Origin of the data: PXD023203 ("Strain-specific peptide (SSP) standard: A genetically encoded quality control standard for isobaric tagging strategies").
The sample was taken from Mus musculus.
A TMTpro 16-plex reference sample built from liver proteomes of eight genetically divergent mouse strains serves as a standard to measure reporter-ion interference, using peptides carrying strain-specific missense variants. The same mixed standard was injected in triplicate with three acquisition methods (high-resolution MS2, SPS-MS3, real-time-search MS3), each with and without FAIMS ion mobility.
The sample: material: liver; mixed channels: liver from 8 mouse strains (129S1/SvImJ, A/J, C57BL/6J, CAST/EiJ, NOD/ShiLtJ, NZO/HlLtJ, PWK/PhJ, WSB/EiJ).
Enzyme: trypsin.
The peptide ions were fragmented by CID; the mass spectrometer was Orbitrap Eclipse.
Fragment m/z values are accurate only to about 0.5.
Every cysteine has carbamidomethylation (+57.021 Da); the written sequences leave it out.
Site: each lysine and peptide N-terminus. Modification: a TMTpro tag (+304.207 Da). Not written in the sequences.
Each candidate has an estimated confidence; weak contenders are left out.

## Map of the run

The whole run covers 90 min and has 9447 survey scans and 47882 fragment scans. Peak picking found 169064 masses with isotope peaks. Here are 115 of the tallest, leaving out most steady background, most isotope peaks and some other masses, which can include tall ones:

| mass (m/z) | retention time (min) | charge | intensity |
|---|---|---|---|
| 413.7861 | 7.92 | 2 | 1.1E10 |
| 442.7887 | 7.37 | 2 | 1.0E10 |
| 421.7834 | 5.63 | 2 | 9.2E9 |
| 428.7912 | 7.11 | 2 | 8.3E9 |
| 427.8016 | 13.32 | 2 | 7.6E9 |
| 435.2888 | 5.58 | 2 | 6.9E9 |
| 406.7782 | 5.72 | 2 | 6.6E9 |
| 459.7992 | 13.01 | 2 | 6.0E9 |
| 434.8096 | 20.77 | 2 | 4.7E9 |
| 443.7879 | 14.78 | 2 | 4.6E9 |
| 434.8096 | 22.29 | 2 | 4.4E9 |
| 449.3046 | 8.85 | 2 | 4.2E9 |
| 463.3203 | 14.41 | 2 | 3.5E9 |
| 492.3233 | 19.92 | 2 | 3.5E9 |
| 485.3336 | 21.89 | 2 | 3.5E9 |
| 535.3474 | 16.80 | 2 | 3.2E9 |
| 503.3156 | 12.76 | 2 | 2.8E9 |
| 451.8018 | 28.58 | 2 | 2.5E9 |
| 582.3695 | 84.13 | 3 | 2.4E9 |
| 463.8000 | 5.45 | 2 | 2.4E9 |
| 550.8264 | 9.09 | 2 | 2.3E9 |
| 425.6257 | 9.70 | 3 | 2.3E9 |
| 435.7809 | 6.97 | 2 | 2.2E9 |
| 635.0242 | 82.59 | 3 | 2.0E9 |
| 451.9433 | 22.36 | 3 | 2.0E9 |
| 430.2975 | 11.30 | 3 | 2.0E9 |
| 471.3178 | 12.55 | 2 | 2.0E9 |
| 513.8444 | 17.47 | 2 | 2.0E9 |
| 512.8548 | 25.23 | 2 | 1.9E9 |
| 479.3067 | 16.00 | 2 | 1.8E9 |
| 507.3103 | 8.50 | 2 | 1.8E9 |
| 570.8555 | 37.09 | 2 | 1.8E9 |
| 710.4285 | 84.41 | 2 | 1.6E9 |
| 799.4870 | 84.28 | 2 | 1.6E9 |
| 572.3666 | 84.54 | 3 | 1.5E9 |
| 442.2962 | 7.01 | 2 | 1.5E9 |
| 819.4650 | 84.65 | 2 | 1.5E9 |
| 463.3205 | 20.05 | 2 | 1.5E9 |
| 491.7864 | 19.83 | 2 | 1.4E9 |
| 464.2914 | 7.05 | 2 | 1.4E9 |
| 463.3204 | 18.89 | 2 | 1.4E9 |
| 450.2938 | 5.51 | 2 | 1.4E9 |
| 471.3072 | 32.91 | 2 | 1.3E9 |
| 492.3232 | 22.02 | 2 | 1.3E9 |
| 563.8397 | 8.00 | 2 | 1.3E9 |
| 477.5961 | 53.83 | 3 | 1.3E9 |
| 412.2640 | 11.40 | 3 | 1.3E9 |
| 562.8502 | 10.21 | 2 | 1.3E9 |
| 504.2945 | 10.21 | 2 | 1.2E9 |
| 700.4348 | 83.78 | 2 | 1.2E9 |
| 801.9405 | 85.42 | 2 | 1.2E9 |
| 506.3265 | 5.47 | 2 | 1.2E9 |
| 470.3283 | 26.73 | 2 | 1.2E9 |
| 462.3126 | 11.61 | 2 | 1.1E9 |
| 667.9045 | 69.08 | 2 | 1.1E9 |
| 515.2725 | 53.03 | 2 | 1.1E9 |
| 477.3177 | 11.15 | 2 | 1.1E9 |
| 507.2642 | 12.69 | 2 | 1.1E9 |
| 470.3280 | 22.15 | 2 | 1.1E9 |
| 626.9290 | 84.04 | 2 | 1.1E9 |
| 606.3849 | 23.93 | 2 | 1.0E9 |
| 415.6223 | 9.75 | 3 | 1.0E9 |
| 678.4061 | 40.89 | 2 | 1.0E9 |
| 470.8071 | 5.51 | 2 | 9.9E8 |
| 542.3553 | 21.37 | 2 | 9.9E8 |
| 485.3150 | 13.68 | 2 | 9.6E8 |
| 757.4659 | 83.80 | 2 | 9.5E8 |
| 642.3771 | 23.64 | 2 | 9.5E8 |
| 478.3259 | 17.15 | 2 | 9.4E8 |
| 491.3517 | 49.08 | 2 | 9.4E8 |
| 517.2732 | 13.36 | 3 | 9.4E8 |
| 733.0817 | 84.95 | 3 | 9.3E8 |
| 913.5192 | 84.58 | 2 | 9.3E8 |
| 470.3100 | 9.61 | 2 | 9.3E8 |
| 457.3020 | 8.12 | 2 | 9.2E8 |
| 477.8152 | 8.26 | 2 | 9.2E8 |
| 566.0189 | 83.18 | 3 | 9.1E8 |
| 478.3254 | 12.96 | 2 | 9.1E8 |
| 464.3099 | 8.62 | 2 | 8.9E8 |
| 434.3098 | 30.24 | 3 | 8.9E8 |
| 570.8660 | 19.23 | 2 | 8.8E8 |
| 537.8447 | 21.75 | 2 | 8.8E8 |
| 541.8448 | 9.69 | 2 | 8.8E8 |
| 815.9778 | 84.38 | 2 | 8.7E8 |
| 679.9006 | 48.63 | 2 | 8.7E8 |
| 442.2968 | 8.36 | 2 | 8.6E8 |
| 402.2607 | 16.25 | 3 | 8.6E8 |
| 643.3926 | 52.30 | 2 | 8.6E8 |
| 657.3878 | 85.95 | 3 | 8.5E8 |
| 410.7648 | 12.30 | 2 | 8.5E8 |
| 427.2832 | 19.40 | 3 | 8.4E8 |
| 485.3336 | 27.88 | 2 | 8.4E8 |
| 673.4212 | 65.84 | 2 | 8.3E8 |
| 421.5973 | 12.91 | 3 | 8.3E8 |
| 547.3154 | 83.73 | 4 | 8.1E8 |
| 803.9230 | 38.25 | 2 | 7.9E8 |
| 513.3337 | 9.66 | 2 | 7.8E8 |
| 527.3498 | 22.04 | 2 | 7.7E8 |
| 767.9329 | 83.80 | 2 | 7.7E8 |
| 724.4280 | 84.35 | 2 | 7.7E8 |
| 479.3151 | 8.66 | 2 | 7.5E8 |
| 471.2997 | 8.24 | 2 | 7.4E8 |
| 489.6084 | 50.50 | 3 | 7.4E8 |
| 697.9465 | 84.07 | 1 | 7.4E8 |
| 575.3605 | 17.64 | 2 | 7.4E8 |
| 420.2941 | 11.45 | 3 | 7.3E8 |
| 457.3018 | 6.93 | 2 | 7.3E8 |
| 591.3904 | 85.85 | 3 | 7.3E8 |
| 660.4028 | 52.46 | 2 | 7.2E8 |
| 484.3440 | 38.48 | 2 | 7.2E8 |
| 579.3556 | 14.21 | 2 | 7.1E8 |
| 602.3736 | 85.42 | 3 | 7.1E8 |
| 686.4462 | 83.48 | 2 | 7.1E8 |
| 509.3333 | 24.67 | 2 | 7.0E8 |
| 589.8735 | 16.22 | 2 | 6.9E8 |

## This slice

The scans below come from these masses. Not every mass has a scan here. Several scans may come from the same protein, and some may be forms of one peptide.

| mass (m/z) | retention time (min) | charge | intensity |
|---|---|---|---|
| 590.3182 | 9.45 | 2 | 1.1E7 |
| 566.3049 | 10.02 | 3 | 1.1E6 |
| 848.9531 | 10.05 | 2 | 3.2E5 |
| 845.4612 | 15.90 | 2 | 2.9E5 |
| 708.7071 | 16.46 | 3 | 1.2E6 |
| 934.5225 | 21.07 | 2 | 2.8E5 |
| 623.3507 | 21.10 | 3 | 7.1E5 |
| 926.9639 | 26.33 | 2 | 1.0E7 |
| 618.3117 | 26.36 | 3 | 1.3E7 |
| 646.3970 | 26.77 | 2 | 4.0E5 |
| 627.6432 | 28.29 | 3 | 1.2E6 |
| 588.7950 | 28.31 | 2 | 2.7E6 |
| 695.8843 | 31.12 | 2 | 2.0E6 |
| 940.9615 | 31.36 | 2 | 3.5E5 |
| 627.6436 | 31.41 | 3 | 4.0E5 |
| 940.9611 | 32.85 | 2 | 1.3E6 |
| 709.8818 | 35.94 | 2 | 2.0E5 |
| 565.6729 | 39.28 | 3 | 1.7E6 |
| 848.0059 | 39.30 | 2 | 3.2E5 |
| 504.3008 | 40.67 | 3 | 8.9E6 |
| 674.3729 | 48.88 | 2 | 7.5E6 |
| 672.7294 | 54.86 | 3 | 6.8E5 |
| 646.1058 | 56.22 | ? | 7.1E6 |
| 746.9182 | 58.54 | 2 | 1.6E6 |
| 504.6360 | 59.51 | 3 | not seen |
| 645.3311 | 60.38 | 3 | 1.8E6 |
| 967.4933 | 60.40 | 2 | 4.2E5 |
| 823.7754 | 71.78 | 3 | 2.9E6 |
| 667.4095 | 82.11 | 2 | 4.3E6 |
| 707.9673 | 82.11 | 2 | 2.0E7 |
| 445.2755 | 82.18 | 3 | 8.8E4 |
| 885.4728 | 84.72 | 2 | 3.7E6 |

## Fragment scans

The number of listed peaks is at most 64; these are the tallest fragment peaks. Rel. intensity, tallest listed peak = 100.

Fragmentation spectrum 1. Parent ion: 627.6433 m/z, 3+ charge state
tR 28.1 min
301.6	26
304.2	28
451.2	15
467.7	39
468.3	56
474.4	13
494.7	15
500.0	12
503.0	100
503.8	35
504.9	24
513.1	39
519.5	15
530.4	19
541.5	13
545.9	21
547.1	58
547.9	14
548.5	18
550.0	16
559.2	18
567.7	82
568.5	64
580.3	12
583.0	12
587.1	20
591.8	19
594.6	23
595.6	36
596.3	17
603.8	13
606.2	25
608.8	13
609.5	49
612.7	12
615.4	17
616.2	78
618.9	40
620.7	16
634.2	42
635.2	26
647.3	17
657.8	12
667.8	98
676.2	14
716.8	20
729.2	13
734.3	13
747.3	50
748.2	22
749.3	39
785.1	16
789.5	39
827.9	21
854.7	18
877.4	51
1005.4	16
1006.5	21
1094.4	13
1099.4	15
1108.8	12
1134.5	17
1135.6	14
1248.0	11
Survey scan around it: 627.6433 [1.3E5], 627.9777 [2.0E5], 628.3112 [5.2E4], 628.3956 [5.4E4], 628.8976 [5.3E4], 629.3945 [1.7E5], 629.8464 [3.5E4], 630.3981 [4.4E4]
Best match: S(+27.99)VTEQGAELSNEER - 60%; else SVT(+27.99)EQGAELSNEER - 30%
Localization is not certain.
From: 14-3-3 protein zeta/delta (Ywhaz, P63101)
Matched peaks for the first candidate:
y(2) 304.2
y(8)(2+) 474.4
b(7)(2+) or y(9)(2+) 503.0
y(4) 547.1
b(8)(2+) 567.7
b(9)-18(2+) 615.4
y(5) 634.2
b(10)(2+) 667.8
y(6) 747.3
y(6) iso1 748.2
b(4) 749.3
b(12)(2+) 789.5
b(5) 877.4
b(7) 1005.4
b(8) 1134.5
b(8) iso1 1135.6

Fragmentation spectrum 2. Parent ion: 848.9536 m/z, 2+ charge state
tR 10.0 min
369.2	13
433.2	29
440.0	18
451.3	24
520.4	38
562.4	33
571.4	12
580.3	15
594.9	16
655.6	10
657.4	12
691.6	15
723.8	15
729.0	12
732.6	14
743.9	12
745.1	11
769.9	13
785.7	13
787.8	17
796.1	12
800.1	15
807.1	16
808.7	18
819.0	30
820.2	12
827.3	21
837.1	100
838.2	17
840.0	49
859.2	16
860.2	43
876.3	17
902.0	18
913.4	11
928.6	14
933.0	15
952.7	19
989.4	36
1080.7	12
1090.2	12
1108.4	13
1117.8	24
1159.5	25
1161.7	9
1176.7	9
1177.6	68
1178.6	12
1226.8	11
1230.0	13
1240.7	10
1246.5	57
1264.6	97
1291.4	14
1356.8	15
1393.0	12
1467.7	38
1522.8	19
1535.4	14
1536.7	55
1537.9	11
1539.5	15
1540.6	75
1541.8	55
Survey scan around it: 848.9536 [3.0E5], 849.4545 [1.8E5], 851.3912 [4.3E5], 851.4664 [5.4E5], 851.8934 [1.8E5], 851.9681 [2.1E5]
Best match: QSPQDEQEK - 99%
From: Vacuolar protein sorting-associated protein 35 (Vps35, Q9EQH3)
Matched peaks:
b(1) 433.2
y(1) 451.3
b(2) 520.4
y(2) 580.3
y(4) 837.1
y(4) iso1 838.2
parent-18(2+) 840.0
b(5) 860.2
y(5) 952.7
b(6) 989.4
y(6) 1080.7
y(7)-18 1159.5
y(7) 1177.6
y(7) iso1 1178.6
b(8) 1246.5
y(8) 1264.6

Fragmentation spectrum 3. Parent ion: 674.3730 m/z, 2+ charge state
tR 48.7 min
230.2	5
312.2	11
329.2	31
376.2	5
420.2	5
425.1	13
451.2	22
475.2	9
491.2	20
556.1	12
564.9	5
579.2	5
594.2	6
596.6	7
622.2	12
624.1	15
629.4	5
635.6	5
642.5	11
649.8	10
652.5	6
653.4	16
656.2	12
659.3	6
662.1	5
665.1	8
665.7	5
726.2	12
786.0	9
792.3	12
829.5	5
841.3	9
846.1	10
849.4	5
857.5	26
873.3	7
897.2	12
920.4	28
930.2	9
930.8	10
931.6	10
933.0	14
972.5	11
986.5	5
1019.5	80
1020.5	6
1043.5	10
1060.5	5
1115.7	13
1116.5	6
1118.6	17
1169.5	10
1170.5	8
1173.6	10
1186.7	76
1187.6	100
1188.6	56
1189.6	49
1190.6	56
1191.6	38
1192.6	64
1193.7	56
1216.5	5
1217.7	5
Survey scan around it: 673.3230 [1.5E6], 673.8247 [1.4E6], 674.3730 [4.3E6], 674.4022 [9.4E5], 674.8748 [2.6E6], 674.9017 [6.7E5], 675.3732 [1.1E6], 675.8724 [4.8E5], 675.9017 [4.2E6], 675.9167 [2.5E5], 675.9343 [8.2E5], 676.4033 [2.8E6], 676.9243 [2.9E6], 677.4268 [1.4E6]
Best match: GEMGLGAVPGR - 99%
From: Putative hydroxypyruvate isomerase (Hyi, Q8R1F5)
Matched peaks:
y(3)-17 312.2
y(3) 329.2
b(2) 491.2
a(3) 594.2
b(3) 622.2
y(8) 726.2
b(5) 792.3
b(6) 849.4
y(9) 857.5
b(7) 920.4
y(10) 986.5
b(8) 1019.5
b(8) iso1 1020.5
b(9) 1116.5
b(10) 1173.6

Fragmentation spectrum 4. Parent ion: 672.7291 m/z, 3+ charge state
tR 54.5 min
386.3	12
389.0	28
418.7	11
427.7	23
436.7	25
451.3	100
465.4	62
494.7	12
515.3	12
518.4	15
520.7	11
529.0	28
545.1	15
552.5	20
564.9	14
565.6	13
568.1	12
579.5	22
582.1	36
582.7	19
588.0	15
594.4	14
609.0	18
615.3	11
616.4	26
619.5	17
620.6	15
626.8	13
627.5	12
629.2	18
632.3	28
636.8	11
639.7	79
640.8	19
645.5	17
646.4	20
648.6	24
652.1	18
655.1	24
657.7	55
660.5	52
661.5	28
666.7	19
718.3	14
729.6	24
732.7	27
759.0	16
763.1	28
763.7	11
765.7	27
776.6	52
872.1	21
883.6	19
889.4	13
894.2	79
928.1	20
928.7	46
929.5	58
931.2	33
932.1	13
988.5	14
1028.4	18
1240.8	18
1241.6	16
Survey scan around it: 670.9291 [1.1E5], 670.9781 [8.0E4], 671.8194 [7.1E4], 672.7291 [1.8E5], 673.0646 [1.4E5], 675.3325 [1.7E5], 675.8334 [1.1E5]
Best match: VNPQEGVVLHSTK - 99%
From: Bifunctional UDP-N-acetylglucosamine 2-epimerase/N-acetylmannosamine kinase (Gne, Q91WG8)
Matched peaks:
y(4)(2+) 389.0
y(1) 451.3
b(6)(2+) 465.4
b(2) 518.4
y(2) 552.5
b(3) 615.3
y(3) 639.7
y(3) iso1 640.8
y(4) 776.6
b(6) 929.5
y(6) 988.5
b(9) 1240.8

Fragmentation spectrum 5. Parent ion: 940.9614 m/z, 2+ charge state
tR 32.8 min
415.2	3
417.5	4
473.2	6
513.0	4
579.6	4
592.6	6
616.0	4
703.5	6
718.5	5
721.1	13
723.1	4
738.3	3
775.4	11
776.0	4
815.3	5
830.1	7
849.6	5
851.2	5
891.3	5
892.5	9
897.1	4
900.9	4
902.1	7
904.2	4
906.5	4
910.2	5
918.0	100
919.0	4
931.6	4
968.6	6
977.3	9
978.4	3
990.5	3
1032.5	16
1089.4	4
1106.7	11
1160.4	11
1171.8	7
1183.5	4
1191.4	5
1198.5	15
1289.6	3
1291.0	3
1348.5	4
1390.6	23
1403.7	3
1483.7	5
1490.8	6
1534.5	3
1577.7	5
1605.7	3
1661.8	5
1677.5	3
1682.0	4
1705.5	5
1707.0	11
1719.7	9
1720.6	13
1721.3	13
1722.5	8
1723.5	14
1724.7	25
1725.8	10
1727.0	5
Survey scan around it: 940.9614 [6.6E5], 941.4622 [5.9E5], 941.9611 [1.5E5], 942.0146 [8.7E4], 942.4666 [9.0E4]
Best match: SVTEQGAELS(+27.99)NEER - 85%; else something else - 15%
From: 14-3-3 protein zeta/delta (Ywhaz, P63101)
Matched peaks:
y(3)-18 415.2
b(2)-18 473.2
b(4)-18 703.5
b(4) 721.1
y(6) 775.4
b(5) 849.6
b(6) 906.5
b(7) 977.3
b(7) iso1 978.4
y(9) 1032.5
b(8) 1106.7
y(10) 1160.4
y(11) 1289.6
y(12) 1390.6
b(12) 1577.7
b(13) 1707.0

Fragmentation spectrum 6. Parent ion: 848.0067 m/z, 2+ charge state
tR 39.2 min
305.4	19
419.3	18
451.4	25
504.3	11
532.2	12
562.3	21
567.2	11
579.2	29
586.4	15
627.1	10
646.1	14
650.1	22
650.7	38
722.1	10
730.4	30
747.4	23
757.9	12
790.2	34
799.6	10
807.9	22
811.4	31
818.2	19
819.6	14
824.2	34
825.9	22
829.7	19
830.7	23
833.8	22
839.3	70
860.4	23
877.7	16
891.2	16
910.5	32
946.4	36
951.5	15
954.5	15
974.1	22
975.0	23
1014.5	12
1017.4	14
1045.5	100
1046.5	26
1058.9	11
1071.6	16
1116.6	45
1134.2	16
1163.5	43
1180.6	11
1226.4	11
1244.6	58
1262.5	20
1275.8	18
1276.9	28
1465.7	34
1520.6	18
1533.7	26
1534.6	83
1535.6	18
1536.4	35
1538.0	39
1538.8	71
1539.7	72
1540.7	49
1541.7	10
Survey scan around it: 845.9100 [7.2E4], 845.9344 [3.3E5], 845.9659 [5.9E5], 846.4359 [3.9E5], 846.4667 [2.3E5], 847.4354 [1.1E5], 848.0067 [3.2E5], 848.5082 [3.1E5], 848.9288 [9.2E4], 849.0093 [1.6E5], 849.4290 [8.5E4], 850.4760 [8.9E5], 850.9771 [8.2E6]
Best match: NLSQAQVAQK - 99%
From: Nondiscriminating glutamyl-tRNA synthetase EARS2, mitochondrial (Ears2, Q9CXJ1)
Matched peaks:
b(1) 419.3
y(1) 451.4
a(2) 504.3
b(2) 532.2
y(2)-17 562.3
y(2) 579.2
b(4)-17 730.4
b(4) 747.4
b(5) 818.2
parent-18(2+) 839.3
y(5)-17 860.4
y(5) 877.7
b(6) 946.4
b(7) 1045.5
b(7) iso1 1046.5
b(8) 1116.6
y(8) 1163.5
b(9) 1244.6

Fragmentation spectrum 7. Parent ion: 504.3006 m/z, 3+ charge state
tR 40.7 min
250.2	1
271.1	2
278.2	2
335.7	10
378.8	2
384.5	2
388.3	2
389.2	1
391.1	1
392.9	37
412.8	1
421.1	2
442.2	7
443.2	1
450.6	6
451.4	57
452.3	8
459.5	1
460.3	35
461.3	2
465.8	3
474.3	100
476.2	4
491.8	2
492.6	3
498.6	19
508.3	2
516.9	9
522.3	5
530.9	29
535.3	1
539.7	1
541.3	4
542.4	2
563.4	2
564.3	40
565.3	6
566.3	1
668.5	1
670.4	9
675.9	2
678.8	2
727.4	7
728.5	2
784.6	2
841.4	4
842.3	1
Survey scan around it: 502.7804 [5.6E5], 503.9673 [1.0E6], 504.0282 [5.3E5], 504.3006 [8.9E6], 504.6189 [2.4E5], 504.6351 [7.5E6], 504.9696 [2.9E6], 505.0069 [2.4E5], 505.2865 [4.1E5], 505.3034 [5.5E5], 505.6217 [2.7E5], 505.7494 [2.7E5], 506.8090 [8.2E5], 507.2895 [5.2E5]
Best match: HVENYLK - 99%
From: Delta(24)-sterol reductase (Dhcr24, Q8VCH6)
Matched peaks:
b(3)(2+) 335.7
b(4)(2+) 392.9
b(1) 442.2
b(1) iso1 443.2
y(1) 451.4
y(1) iso1 452.3
b(5)(2+) 474.3
parent-18(3+) 498.6
b(6)(2+) 530.9
b(2) 541.3
b(2) iso1 542.4
y(2) 564.3
y(2) iso1 565.3
b(3) 670.4
y(3) 727.4
y(3) iso1 728.5
y(4) 841.4
y(4) iso1 842.3

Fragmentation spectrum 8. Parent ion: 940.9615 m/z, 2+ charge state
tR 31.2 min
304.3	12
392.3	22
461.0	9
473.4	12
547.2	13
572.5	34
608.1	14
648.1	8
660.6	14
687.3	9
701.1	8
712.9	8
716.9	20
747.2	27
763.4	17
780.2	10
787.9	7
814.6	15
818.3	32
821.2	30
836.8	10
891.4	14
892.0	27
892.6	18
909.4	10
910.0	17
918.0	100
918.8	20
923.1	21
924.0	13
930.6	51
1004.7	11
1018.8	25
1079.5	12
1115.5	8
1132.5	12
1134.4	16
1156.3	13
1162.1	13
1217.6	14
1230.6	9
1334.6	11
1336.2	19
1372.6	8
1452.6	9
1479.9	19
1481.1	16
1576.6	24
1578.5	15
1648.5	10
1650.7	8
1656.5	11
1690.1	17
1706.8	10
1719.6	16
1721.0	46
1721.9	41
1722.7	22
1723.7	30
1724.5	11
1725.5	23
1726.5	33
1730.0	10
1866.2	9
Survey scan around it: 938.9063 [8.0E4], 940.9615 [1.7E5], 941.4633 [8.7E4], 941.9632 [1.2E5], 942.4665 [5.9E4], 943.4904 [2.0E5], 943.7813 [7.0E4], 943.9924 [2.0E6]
Best match: SVT(+27.99)EQGAELSNEER - 85%; else something else - 15%
From: 14-3-3 protein zeta/delta (Ywhaz, P63101)
Matched peaks:
y(2) 304.3
b(1) 392.3
b(2)-18 473.4
y(4) 547.2
y(6) 747.2
y(9) 1004.7
y(10)-17 1115.5
y(10) 1132.5
b(8) 1134.4
b(9)-17 1230.6
b(10) 1334.6
y(12)-18 1372.6
b(13) 1706.8

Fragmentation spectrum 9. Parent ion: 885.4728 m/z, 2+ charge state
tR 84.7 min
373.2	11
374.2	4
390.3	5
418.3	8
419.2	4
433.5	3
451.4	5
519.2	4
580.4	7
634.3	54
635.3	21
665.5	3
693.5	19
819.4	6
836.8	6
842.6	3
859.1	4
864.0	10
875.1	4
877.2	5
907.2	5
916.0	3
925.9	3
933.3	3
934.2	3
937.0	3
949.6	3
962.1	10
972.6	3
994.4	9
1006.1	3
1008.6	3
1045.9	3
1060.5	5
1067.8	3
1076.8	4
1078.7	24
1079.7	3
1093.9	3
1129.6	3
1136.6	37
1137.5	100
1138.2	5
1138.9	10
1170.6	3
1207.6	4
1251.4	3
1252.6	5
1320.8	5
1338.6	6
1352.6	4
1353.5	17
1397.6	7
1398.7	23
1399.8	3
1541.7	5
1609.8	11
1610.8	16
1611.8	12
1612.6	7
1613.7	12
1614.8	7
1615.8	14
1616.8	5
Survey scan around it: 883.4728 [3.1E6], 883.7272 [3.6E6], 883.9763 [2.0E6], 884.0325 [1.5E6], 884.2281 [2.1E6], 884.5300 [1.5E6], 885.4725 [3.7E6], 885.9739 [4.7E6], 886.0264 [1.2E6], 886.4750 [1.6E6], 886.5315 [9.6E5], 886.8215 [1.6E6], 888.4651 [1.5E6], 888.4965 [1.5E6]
Best match: ITDPQYFLDTPR - 95%
From: Putative hydroxypyruvate isomerase (Hyi, Q8R1F5)
Matched peaks:
y(3) 373.2
y(3) iso1 374.2
a(1) 390.3
b(1) 418.3
b(2) 519.2
b(3) 634.3
b(3) iso1 635.3
y(9) 1136.6
y(11) 1352.6
b(9) 1397.6

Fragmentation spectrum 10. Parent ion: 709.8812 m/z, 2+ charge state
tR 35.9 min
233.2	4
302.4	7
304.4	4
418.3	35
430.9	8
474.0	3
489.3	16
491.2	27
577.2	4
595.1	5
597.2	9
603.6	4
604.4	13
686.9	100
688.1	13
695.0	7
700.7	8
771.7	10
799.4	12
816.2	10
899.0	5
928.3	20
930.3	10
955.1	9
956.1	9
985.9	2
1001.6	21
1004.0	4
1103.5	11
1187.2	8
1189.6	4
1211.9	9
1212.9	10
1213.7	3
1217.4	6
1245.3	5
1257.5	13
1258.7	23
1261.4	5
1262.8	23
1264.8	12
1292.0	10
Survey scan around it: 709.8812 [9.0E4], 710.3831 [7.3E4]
Best match: IANPVEGS(+27.99)SGR - 45%; else IANPVEGSS(+27.99)GR - 45%
Localization is not certain.
From: Poly(rC)-binding protein 1 (Pcbp1, P60335)
Matched peaks for the first candidate:
b(1) 418.3
b(2) 489.3
y(5) 491.2
b(5) 799.4
y(8) 816.2
b(6) 928.3
y(9) 930.3
y(10) 1001.6

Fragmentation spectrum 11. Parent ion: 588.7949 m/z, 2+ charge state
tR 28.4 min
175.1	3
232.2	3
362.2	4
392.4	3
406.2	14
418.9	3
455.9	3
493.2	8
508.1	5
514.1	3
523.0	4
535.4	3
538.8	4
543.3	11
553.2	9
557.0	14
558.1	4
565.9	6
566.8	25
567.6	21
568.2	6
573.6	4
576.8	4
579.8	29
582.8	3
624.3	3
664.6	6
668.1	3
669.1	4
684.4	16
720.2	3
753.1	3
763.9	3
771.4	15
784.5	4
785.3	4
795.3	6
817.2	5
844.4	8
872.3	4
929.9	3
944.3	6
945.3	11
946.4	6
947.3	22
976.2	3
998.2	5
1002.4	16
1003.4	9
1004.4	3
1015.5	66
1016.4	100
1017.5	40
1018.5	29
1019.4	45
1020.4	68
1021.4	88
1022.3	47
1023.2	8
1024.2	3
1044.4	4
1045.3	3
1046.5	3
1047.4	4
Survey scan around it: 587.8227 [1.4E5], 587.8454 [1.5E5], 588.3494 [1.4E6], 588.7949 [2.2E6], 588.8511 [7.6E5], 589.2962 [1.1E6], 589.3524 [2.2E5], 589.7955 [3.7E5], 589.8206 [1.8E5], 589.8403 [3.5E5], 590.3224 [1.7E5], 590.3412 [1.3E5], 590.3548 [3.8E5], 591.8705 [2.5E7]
Best match: TFMCTGR - 80%; else something else - 20%
From: Delta(24)-sterol reductase (Dhcr24, Q8VCH6), if the peptide is right
Matched peaks:
y(1) 175.1
y(2) 232.2
b(1) 406.2
y(4) 493.2
b(2) 553.2
parent-18(2+) 579.8
y(5) 624.3
b(3) 684.4
y(6) 771.4
b(4) 844.4
b(5) 945.3
b(5) iso1 946.4
b(6) 1002.4
b(6) iso1 1003.4

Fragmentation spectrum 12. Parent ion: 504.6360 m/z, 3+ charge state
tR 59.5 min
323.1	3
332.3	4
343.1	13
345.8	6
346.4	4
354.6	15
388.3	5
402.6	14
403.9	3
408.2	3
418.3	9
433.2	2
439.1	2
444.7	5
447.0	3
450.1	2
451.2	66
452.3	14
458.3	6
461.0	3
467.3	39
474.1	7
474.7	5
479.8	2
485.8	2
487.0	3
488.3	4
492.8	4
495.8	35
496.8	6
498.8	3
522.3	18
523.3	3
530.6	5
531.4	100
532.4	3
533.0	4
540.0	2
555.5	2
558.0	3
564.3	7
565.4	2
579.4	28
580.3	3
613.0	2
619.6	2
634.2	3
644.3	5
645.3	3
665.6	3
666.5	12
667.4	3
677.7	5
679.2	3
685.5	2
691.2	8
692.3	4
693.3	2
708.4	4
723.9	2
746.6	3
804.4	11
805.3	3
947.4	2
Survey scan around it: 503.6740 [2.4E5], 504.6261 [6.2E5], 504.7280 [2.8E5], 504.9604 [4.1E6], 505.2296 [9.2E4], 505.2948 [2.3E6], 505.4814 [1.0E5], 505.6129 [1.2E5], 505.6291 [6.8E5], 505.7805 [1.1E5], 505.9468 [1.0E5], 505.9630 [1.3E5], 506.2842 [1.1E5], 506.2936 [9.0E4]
Best match: LSEGLEGAK - 99%
From: Nondiscriminating glutamyl-tRNA synthetase EARS2, mitochondrial (Ears2, Q9CXJ1)
Matched peaks:
y(4)(2+) 354.6
b(1) 418.3
y(1)-18 433.2
y(1) 451.2
y(1) iso1 452.3
b(6)(2+) 467.3
b(7)(2+) 495.8
y(2) 522.3
y(2) iso1 523.3
b(8)(2+) 531.4
y(3) 579.4
y(3) iso1 580.3
b(3) 634.2
y(4) 708.4
b(5) 804.4
b(5) iso1 805.3

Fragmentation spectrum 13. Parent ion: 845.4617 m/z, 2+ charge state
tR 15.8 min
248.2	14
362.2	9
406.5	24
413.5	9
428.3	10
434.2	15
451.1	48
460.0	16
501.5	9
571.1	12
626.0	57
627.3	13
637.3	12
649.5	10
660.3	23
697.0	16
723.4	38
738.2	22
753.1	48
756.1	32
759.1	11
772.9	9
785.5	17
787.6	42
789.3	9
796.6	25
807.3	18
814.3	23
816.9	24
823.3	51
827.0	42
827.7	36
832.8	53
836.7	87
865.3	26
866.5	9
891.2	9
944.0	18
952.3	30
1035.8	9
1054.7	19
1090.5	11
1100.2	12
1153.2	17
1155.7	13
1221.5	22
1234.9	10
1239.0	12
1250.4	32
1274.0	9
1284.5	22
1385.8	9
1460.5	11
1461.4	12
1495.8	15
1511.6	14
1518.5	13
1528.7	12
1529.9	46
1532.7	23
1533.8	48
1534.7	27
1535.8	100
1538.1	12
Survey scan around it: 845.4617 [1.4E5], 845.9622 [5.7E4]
Best match: TENSESTSVK - 99%
From: Thymocyte nuclear protein 1 (Thyn1, Q91YJ3)
Matched peaks:
y(1)-17 434.2
y(1) 451.1
y(3) 637.3
y(5)-18 807.3
parent-18(2+) 836.7
b(5) 865.3
b(5) iso1 866.5
b(6) 952.3
b(9)-18 1221.5
y(9) 1284.5

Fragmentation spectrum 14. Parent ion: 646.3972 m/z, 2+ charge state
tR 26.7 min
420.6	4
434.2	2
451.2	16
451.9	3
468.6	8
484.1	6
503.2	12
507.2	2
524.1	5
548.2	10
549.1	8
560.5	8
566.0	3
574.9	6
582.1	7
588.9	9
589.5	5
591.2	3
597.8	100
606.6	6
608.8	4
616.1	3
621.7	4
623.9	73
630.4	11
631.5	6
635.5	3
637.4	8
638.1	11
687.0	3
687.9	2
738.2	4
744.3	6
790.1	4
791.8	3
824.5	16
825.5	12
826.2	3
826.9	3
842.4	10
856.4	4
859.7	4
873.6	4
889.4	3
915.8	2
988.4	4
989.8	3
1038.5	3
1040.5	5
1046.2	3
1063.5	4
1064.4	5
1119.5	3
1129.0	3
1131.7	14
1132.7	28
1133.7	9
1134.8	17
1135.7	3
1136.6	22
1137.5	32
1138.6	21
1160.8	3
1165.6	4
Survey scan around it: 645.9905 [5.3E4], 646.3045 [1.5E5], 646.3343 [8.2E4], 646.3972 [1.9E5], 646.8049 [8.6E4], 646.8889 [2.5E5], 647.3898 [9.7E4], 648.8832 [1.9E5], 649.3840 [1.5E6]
Best match: unassigned

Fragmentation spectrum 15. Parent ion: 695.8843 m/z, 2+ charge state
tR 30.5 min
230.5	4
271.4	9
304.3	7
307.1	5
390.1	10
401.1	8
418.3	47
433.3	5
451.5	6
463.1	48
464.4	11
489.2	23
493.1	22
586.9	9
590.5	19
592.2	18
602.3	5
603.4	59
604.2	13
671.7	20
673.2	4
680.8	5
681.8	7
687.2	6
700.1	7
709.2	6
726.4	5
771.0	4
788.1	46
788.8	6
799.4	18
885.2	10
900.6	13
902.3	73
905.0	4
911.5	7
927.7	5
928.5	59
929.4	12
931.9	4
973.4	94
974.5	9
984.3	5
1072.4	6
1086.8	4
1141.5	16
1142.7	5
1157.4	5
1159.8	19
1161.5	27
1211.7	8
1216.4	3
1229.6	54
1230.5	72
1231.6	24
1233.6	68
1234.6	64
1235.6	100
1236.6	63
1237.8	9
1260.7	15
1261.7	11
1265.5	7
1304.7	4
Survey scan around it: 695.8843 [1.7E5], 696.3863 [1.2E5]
Best match: IANPVEGSSGR - 99%
From: Poly(rC)-binding protein 1 (Pcbp1, P60335)
Matched peaks:
a(1) 390.1
b(1) 418.3
y(9)(2+) 451.5
y(5) 463.1
b(2) 489.2
y(6) 592.2
b(3) 603.4
b(3) iso1 604.2
y(7)-18 673.2
b(5) 799.4
y(9) 902.3
b(6)-17 911.5
b(6) 928.5
b(6) iso1 929.4
y(10) 973.4
y(10) iso1 974.5
b(8) 1072.4
b(9)-18 1141.5

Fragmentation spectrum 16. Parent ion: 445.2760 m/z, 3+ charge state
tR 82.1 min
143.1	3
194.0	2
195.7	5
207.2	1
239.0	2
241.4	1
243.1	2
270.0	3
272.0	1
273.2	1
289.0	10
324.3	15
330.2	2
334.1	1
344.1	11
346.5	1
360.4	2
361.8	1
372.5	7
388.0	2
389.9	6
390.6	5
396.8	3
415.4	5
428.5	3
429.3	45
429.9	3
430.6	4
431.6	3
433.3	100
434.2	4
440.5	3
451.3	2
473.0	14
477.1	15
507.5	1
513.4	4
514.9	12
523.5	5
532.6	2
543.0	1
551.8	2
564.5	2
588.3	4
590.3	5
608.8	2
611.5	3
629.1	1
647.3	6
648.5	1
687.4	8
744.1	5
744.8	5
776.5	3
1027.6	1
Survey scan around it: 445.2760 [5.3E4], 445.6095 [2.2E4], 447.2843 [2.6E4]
Best match: ILGVGISTGGR - 99%
From: Bifunctional UDP-N-acetylglucosamine 2-epimerase/N-acetylmannosamine kinase (Gne, Q91WG8)
Matched peaks:
y(4)(2+) 195.7
y(3) 289.0
y(7)(2+) 324.3
b(4)(2+) 344.1
b(6)(2+) 429.3
b(7)(2+) 473.0
y(5) 477.1
b(2)-18 513.4
b(8)(2+) 523.5
b(9)(2+) 551.8
b(3) 588.3
y(6) 590.3
y(7) 647.3
y(7) iso1 648.5
b(4) 687.4

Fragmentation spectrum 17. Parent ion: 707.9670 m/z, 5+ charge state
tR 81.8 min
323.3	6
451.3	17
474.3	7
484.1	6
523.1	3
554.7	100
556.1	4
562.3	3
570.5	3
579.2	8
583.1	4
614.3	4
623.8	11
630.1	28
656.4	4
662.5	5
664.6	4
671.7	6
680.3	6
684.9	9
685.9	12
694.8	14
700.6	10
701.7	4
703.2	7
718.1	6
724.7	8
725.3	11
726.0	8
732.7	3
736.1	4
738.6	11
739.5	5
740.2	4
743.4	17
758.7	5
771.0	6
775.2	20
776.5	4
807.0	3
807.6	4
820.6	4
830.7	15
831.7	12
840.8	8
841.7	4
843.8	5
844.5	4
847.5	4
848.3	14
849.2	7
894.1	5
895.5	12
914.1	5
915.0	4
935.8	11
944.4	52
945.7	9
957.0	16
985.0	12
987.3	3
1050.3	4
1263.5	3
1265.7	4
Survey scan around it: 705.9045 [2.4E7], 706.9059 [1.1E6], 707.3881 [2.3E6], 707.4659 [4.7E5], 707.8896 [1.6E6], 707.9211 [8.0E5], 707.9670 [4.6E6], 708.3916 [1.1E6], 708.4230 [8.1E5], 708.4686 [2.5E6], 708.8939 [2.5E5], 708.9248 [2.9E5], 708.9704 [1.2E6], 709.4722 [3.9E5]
Best match: unidentified

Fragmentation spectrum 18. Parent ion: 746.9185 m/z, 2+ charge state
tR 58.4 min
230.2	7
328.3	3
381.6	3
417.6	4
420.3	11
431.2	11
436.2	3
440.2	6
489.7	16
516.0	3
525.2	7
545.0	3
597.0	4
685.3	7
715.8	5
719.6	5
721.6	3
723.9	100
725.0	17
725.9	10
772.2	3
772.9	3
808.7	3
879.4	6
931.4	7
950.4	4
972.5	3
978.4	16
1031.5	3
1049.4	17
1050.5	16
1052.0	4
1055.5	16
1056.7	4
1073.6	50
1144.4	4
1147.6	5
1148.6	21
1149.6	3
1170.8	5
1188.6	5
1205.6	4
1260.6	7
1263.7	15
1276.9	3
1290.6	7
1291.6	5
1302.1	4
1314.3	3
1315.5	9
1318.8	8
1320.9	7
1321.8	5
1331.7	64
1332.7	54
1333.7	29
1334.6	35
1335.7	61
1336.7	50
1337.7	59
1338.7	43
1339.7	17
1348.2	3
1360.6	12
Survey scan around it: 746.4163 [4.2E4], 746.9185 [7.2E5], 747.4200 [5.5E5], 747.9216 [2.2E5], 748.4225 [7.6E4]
Best match: DTT(+27.99)ASAVAVGLR - 30%; else something else - 70%
From: Trifunctional enzyme subunit alpha, mitochondrial (Hadha, Q8BMS1), if the peptide is right
Matched peaks:
y(3)-17 328.3
b(1) 420.3
y(7) 685.3
b(6) 879.4
y(10) 972.5
b(7) 978.4
b(8)-18 1031.5
b(8) 1049.4
y(11)-18 1055.5
y(11) 1073.6
b(9) 1148.6
b(9) iso1 1149.6
b(10) 1205.6
b(11) 1318.8

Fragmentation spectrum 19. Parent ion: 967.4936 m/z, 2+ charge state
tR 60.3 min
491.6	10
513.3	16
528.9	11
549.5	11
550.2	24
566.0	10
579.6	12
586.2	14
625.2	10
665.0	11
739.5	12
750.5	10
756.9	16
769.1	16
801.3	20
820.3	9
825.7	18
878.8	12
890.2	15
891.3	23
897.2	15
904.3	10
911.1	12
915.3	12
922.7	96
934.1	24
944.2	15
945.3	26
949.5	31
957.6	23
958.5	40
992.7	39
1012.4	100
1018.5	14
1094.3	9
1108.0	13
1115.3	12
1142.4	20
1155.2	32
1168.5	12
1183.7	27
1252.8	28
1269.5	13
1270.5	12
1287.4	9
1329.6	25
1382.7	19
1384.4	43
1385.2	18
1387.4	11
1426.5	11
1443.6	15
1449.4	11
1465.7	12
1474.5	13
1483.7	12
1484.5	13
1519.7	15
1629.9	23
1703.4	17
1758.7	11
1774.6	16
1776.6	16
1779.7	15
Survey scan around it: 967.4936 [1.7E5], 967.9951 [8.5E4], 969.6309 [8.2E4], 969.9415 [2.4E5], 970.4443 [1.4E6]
Best match: WNYEDEQDVK - 99%
From: Neutral alpha-glucosidase C (Ganc, Q8BVW0)
Matched peaks:
y(2) 550.2
b(4) 897.2
y(5) 922.7
parent-18(2+) 958.5
b(5) 1012.4
b(7) 1269.5
b(7) iso1 1270.5
y(8) 1329.6
b(8) 1384.4
b(8) iso1 1385.2
y(9) 1443.6
b(9)-18 1465.7
b(9) 1483.7
b(9) iso1 1484.5

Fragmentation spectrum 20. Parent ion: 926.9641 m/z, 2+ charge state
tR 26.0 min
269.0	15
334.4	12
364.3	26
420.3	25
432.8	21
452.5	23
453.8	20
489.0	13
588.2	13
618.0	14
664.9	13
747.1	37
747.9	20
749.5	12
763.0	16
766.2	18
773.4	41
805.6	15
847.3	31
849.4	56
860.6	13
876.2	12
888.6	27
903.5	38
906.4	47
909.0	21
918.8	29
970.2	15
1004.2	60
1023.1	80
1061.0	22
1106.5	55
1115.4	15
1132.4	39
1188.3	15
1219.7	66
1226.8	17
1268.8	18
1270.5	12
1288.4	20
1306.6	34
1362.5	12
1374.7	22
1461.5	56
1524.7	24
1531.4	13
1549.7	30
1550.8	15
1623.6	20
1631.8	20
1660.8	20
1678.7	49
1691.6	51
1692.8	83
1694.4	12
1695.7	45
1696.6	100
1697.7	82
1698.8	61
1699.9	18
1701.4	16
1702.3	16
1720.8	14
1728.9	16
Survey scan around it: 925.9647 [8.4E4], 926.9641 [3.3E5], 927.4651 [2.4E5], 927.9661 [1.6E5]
Relative to scan 5, this peptide measures about 27.99 Da lighter. The peaks in common include scan 5's b(5), b(6) and b(8). Moved by the same mass: that scan's b(12) to 1549.7, b(13) to 1678.7, y(6) to 747.1, y(9) to 1004.2, y(10) to 1132.4.
Best match: SVTEQGAELSNEER - 99%
From: 14-3-3 protein zeta/delta (Ywhaz, P63101)
Matched peaks:
y(6) 747.1
y(6) iso1 747.9
b(5) 849.4
y(7) 876.2
b(6) 906.4
y(9) 1004.2
b(8) 1106.5
y(10)-17 1115.4
y(10) 1132.4
b(10) 1306.6
y(12) 1362.5
y(13) 1461.5
b(12) 1549.7
b(12) iso1 1550.8
b(13) 1678.7

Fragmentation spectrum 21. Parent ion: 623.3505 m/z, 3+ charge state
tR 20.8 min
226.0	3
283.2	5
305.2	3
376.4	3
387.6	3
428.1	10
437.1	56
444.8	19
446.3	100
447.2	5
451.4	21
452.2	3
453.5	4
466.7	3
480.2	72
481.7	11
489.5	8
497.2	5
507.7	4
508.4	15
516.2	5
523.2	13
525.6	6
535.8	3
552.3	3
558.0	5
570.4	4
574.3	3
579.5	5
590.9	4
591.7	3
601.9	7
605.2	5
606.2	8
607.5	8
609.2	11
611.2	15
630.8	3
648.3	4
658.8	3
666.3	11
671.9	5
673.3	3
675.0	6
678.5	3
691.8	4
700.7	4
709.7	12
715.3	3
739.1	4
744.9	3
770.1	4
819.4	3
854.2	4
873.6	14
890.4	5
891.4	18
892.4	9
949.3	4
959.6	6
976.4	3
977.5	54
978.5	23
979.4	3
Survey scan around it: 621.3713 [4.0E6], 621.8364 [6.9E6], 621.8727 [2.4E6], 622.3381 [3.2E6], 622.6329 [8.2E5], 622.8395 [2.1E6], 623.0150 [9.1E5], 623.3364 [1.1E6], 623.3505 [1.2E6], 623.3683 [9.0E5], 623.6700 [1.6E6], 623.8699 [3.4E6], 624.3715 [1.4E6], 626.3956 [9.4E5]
Best match: EASVQSAPQGGTK - 99%
From: Solute carrier family 22 member 18 (Slc67a1, Q78KK3)
Matched peaks:
y(6)-18(2+) 437.1
b(6)-18(2+) 444.8
y(6)(2+) 446.3
y(1) 451.4
y(1) iso1 452.2
b(7)-18(2+) 480.2
y(7)(2+) 481.7
y(2) 552.3
b(3)-18 574.3
y(3) 609.2
y(4)-18 648.3
y(4) 666.3
b(5) 819.4
y(6) 891.4
y(6) iso1 892.4
b(7) 977.5
b(7) iso1 978.5

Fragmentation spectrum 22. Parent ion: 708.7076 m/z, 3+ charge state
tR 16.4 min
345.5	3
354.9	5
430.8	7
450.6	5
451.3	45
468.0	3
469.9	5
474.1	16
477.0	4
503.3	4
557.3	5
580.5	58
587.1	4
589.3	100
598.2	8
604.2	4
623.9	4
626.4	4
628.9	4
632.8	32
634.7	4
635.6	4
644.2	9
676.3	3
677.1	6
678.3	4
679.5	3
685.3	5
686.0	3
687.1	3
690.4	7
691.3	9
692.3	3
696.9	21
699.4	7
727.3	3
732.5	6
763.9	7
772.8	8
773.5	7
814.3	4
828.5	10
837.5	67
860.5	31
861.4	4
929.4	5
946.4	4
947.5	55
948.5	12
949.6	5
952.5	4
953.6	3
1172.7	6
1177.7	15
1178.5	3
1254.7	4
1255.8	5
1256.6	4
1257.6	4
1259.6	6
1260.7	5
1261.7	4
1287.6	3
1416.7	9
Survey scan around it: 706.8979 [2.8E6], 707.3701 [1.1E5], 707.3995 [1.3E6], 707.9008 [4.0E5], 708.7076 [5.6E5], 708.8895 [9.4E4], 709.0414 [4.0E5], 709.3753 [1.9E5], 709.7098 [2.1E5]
Against scan 2, the neutral mass is about 427.21 Da heavier. The peaks in common include that scan's y(1), y(2), y(4), y(5) and y(7). Moved by the same mass: that scan's b(1) to 860.5 (b(5) here), b(2) to 947.5 (b(6) here), b(5) to 1287.6 (b(9) here), b(6) to 1416.7 (b(10) here).
Best match: PTTQQSPQDEQEK - 99%
From: Vacuolar protein sorting-associated protein 35 (Vps35, Q9EQH3)
Matched peaks:
y(1) 451.3
b(6)(2+) 474.1
b(2) 503.3
y(2) 580.5
y(7)(2+) 589.3
y(8)(2+) 632.8
b(9)(2+) 644.2
y(3)-18 690.4
y(9)(2+) 696.9
b(4) 732.5
b(11)-18(2+) 763.9
b(12)-18(2+) 828.5
y(4) 837.5
b(5) 860.5
b(5) iso1 861.4
b(6) 947.5
b(6) iso1 948.5
y(5) 952.5
b(8) 1172.7
y(7) 1177.7
y(7) iso1 1178.5
b(9) 1287.6
b(10) 1416.7

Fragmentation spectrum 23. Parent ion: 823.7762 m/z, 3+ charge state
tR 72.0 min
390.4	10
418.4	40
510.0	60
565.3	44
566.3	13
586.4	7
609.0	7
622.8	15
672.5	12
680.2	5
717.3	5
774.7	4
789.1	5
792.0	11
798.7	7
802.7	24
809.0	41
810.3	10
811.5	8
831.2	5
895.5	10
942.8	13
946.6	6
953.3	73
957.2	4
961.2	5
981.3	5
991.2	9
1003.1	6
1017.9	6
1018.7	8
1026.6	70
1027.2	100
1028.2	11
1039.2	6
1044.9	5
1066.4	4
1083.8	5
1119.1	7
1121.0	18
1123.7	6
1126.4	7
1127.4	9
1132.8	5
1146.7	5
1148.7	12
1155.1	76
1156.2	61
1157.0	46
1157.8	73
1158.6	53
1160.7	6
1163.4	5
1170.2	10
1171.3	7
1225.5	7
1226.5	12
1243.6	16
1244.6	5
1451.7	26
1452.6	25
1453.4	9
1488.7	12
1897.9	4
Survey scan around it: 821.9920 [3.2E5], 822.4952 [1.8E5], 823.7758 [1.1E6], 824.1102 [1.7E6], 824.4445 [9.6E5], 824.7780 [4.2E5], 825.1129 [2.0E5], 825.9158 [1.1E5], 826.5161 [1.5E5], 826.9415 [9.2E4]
Best match: LPAKPEVSS(+27.99)DEDVQYR - 65%; else LPAKPEVS(+27.99)SDEDVQYR - 25%
Localization is not certain.
From: Trifunctional enzyme subunit alpha, mitochondrial (Hadha, Q8BMS1)
Matched peaks for the first candidate:
a(1) 390.4
b(1) 418.4
b(4)(2+) 510.0
y(4) 565.3
y(4) iso1 566.3
b(3) 586.4
b(6)(2+) or y(13)-18(3+) 622.8
b(7)(2+) 672.5
y(5) 680.2
y(12)-18(2+) 717.3
b(10)(2+) 831.2
b(11)(2+) 895.5
y(13)(2+) 942.8
b(12)(2+) 953.3
b(4) 1018.7
y(15)(2+) 1026.6
y(9) 1126.4
y(10) 1225.5
y(12) 1451.7
y(12) iso1 1452.6

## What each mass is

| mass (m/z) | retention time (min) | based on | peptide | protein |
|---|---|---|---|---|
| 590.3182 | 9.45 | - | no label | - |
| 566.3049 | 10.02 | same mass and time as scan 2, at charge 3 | QSPQDEQEK | Vps35 |
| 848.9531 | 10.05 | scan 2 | QSPQDEQEK | Vps35 |
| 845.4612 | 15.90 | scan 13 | TENSESTSVK | Thyn1 |
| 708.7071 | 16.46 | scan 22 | PTTQQSPQDEQEK | Vps35 |
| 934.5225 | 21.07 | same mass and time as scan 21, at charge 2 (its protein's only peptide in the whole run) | EASVQSAPQGGTK | Slc67a1 (rests on one peptide) |
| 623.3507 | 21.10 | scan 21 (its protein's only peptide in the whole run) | EASVQSAPQGGTK | Slc67a1 (rests on one peptide) |
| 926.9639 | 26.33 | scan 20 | SVTEQGAELSNEER | Ywhaz |
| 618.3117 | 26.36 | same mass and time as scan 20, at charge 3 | SVTEQGAELSNEER | Ywhaz |
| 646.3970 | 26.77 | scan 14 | no label | - |
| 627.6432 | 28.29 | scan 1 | S(+27.99)VTEQGAELSNEER (site uncertain) | Ywhaz |
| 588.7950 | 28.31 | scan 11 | TFMCTGR (uncertain) | Dhcr24, if the peptide is right |
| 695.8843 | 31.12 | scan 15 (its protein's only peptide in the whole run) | IANPVEGSSGR | Pcbp1 (rests on one peptide) |
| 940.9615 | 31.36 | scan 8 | SVT(+27.99)EQGAELSNEER | Ywhaz |
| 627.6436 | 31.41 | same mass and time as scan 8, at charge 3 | SVT(+27.99)EQGAELSNEER | Ywhaz |
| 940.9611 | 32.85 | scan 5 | SVTEQGAELS(+27.99)NEER | Ywhaz |
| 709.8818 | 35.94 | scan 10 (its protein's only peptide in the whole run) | IANPVEGS(+27.99)SGR (site uncertain) | Pcbp1 (rests on one peptide) |
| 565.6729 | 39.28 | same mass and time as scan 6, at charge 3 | NLSQAQVAQK | Ears2 |
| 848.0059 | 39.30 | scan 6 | NLSQAQVAQK | Ears2 |
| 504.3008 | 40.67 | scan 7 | HVENYLK | Dhcr24 |
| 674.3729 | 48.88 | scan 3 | GEMGLGAVPGR | Hyi |
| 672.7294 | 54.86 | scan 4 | VNPQEGVVLHSTK | Gne |
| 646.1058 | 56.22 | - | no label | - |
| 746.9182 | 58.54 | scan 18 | DTT(+27.99)ASAVAVGLR (only a guess) | Hadha, if the peptide is right |
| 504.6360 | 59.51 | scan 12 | LSEGLEGAK | Ears2 |
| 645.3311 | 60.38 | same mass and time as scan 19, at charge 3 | WNYEDEQDVK | Ganc |
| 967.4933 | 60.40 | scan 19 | WNYEDEQDVK | Ganc |
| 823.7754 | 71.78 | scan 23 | LPAKPEVSS(+27.99)DEDVQYR (site uncertain) | Hadha |
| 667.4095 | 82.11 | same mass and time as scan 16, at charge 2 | ILGVGISTGGR | Gne |
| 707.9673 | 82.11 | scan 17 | no label | - |
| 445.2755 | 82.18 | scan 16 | ILGVGISTGGR | Gne |
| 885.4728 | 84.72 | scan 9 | ITDPQYFLDTPR | Hyi |

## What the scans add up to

- Scans 2 and 22: 2 peptides of Vacuolar protein sorting-associated protein 35 (Vps35, Q9EQH3). These scans cover residues 2-14 of its 796 residues.
- Scans 3 and 9: 2 peptides of Putative hydroxypyruvate isomerase (Hyi, Q8R1F5). These scans cover residues 72-82 and 156-167 of its 277 residues.
- Scans 4 and 16: 2 peptides of Bifunctional UDP-N-acetylglucosamine 2-epimerase/N-acetylmannosamine kinase (Gne, Q91WG8). These scans cover residues 467-490 of its 722 residues.
- Scans 6 and 12: 2 peptides of Nondiscriminating glutamyl-tRNA synthetase EARS2, mitochondrial (Ears2, Q9CXJ1). These scans cover residues 169-178 and 472-480 of its 523 residues.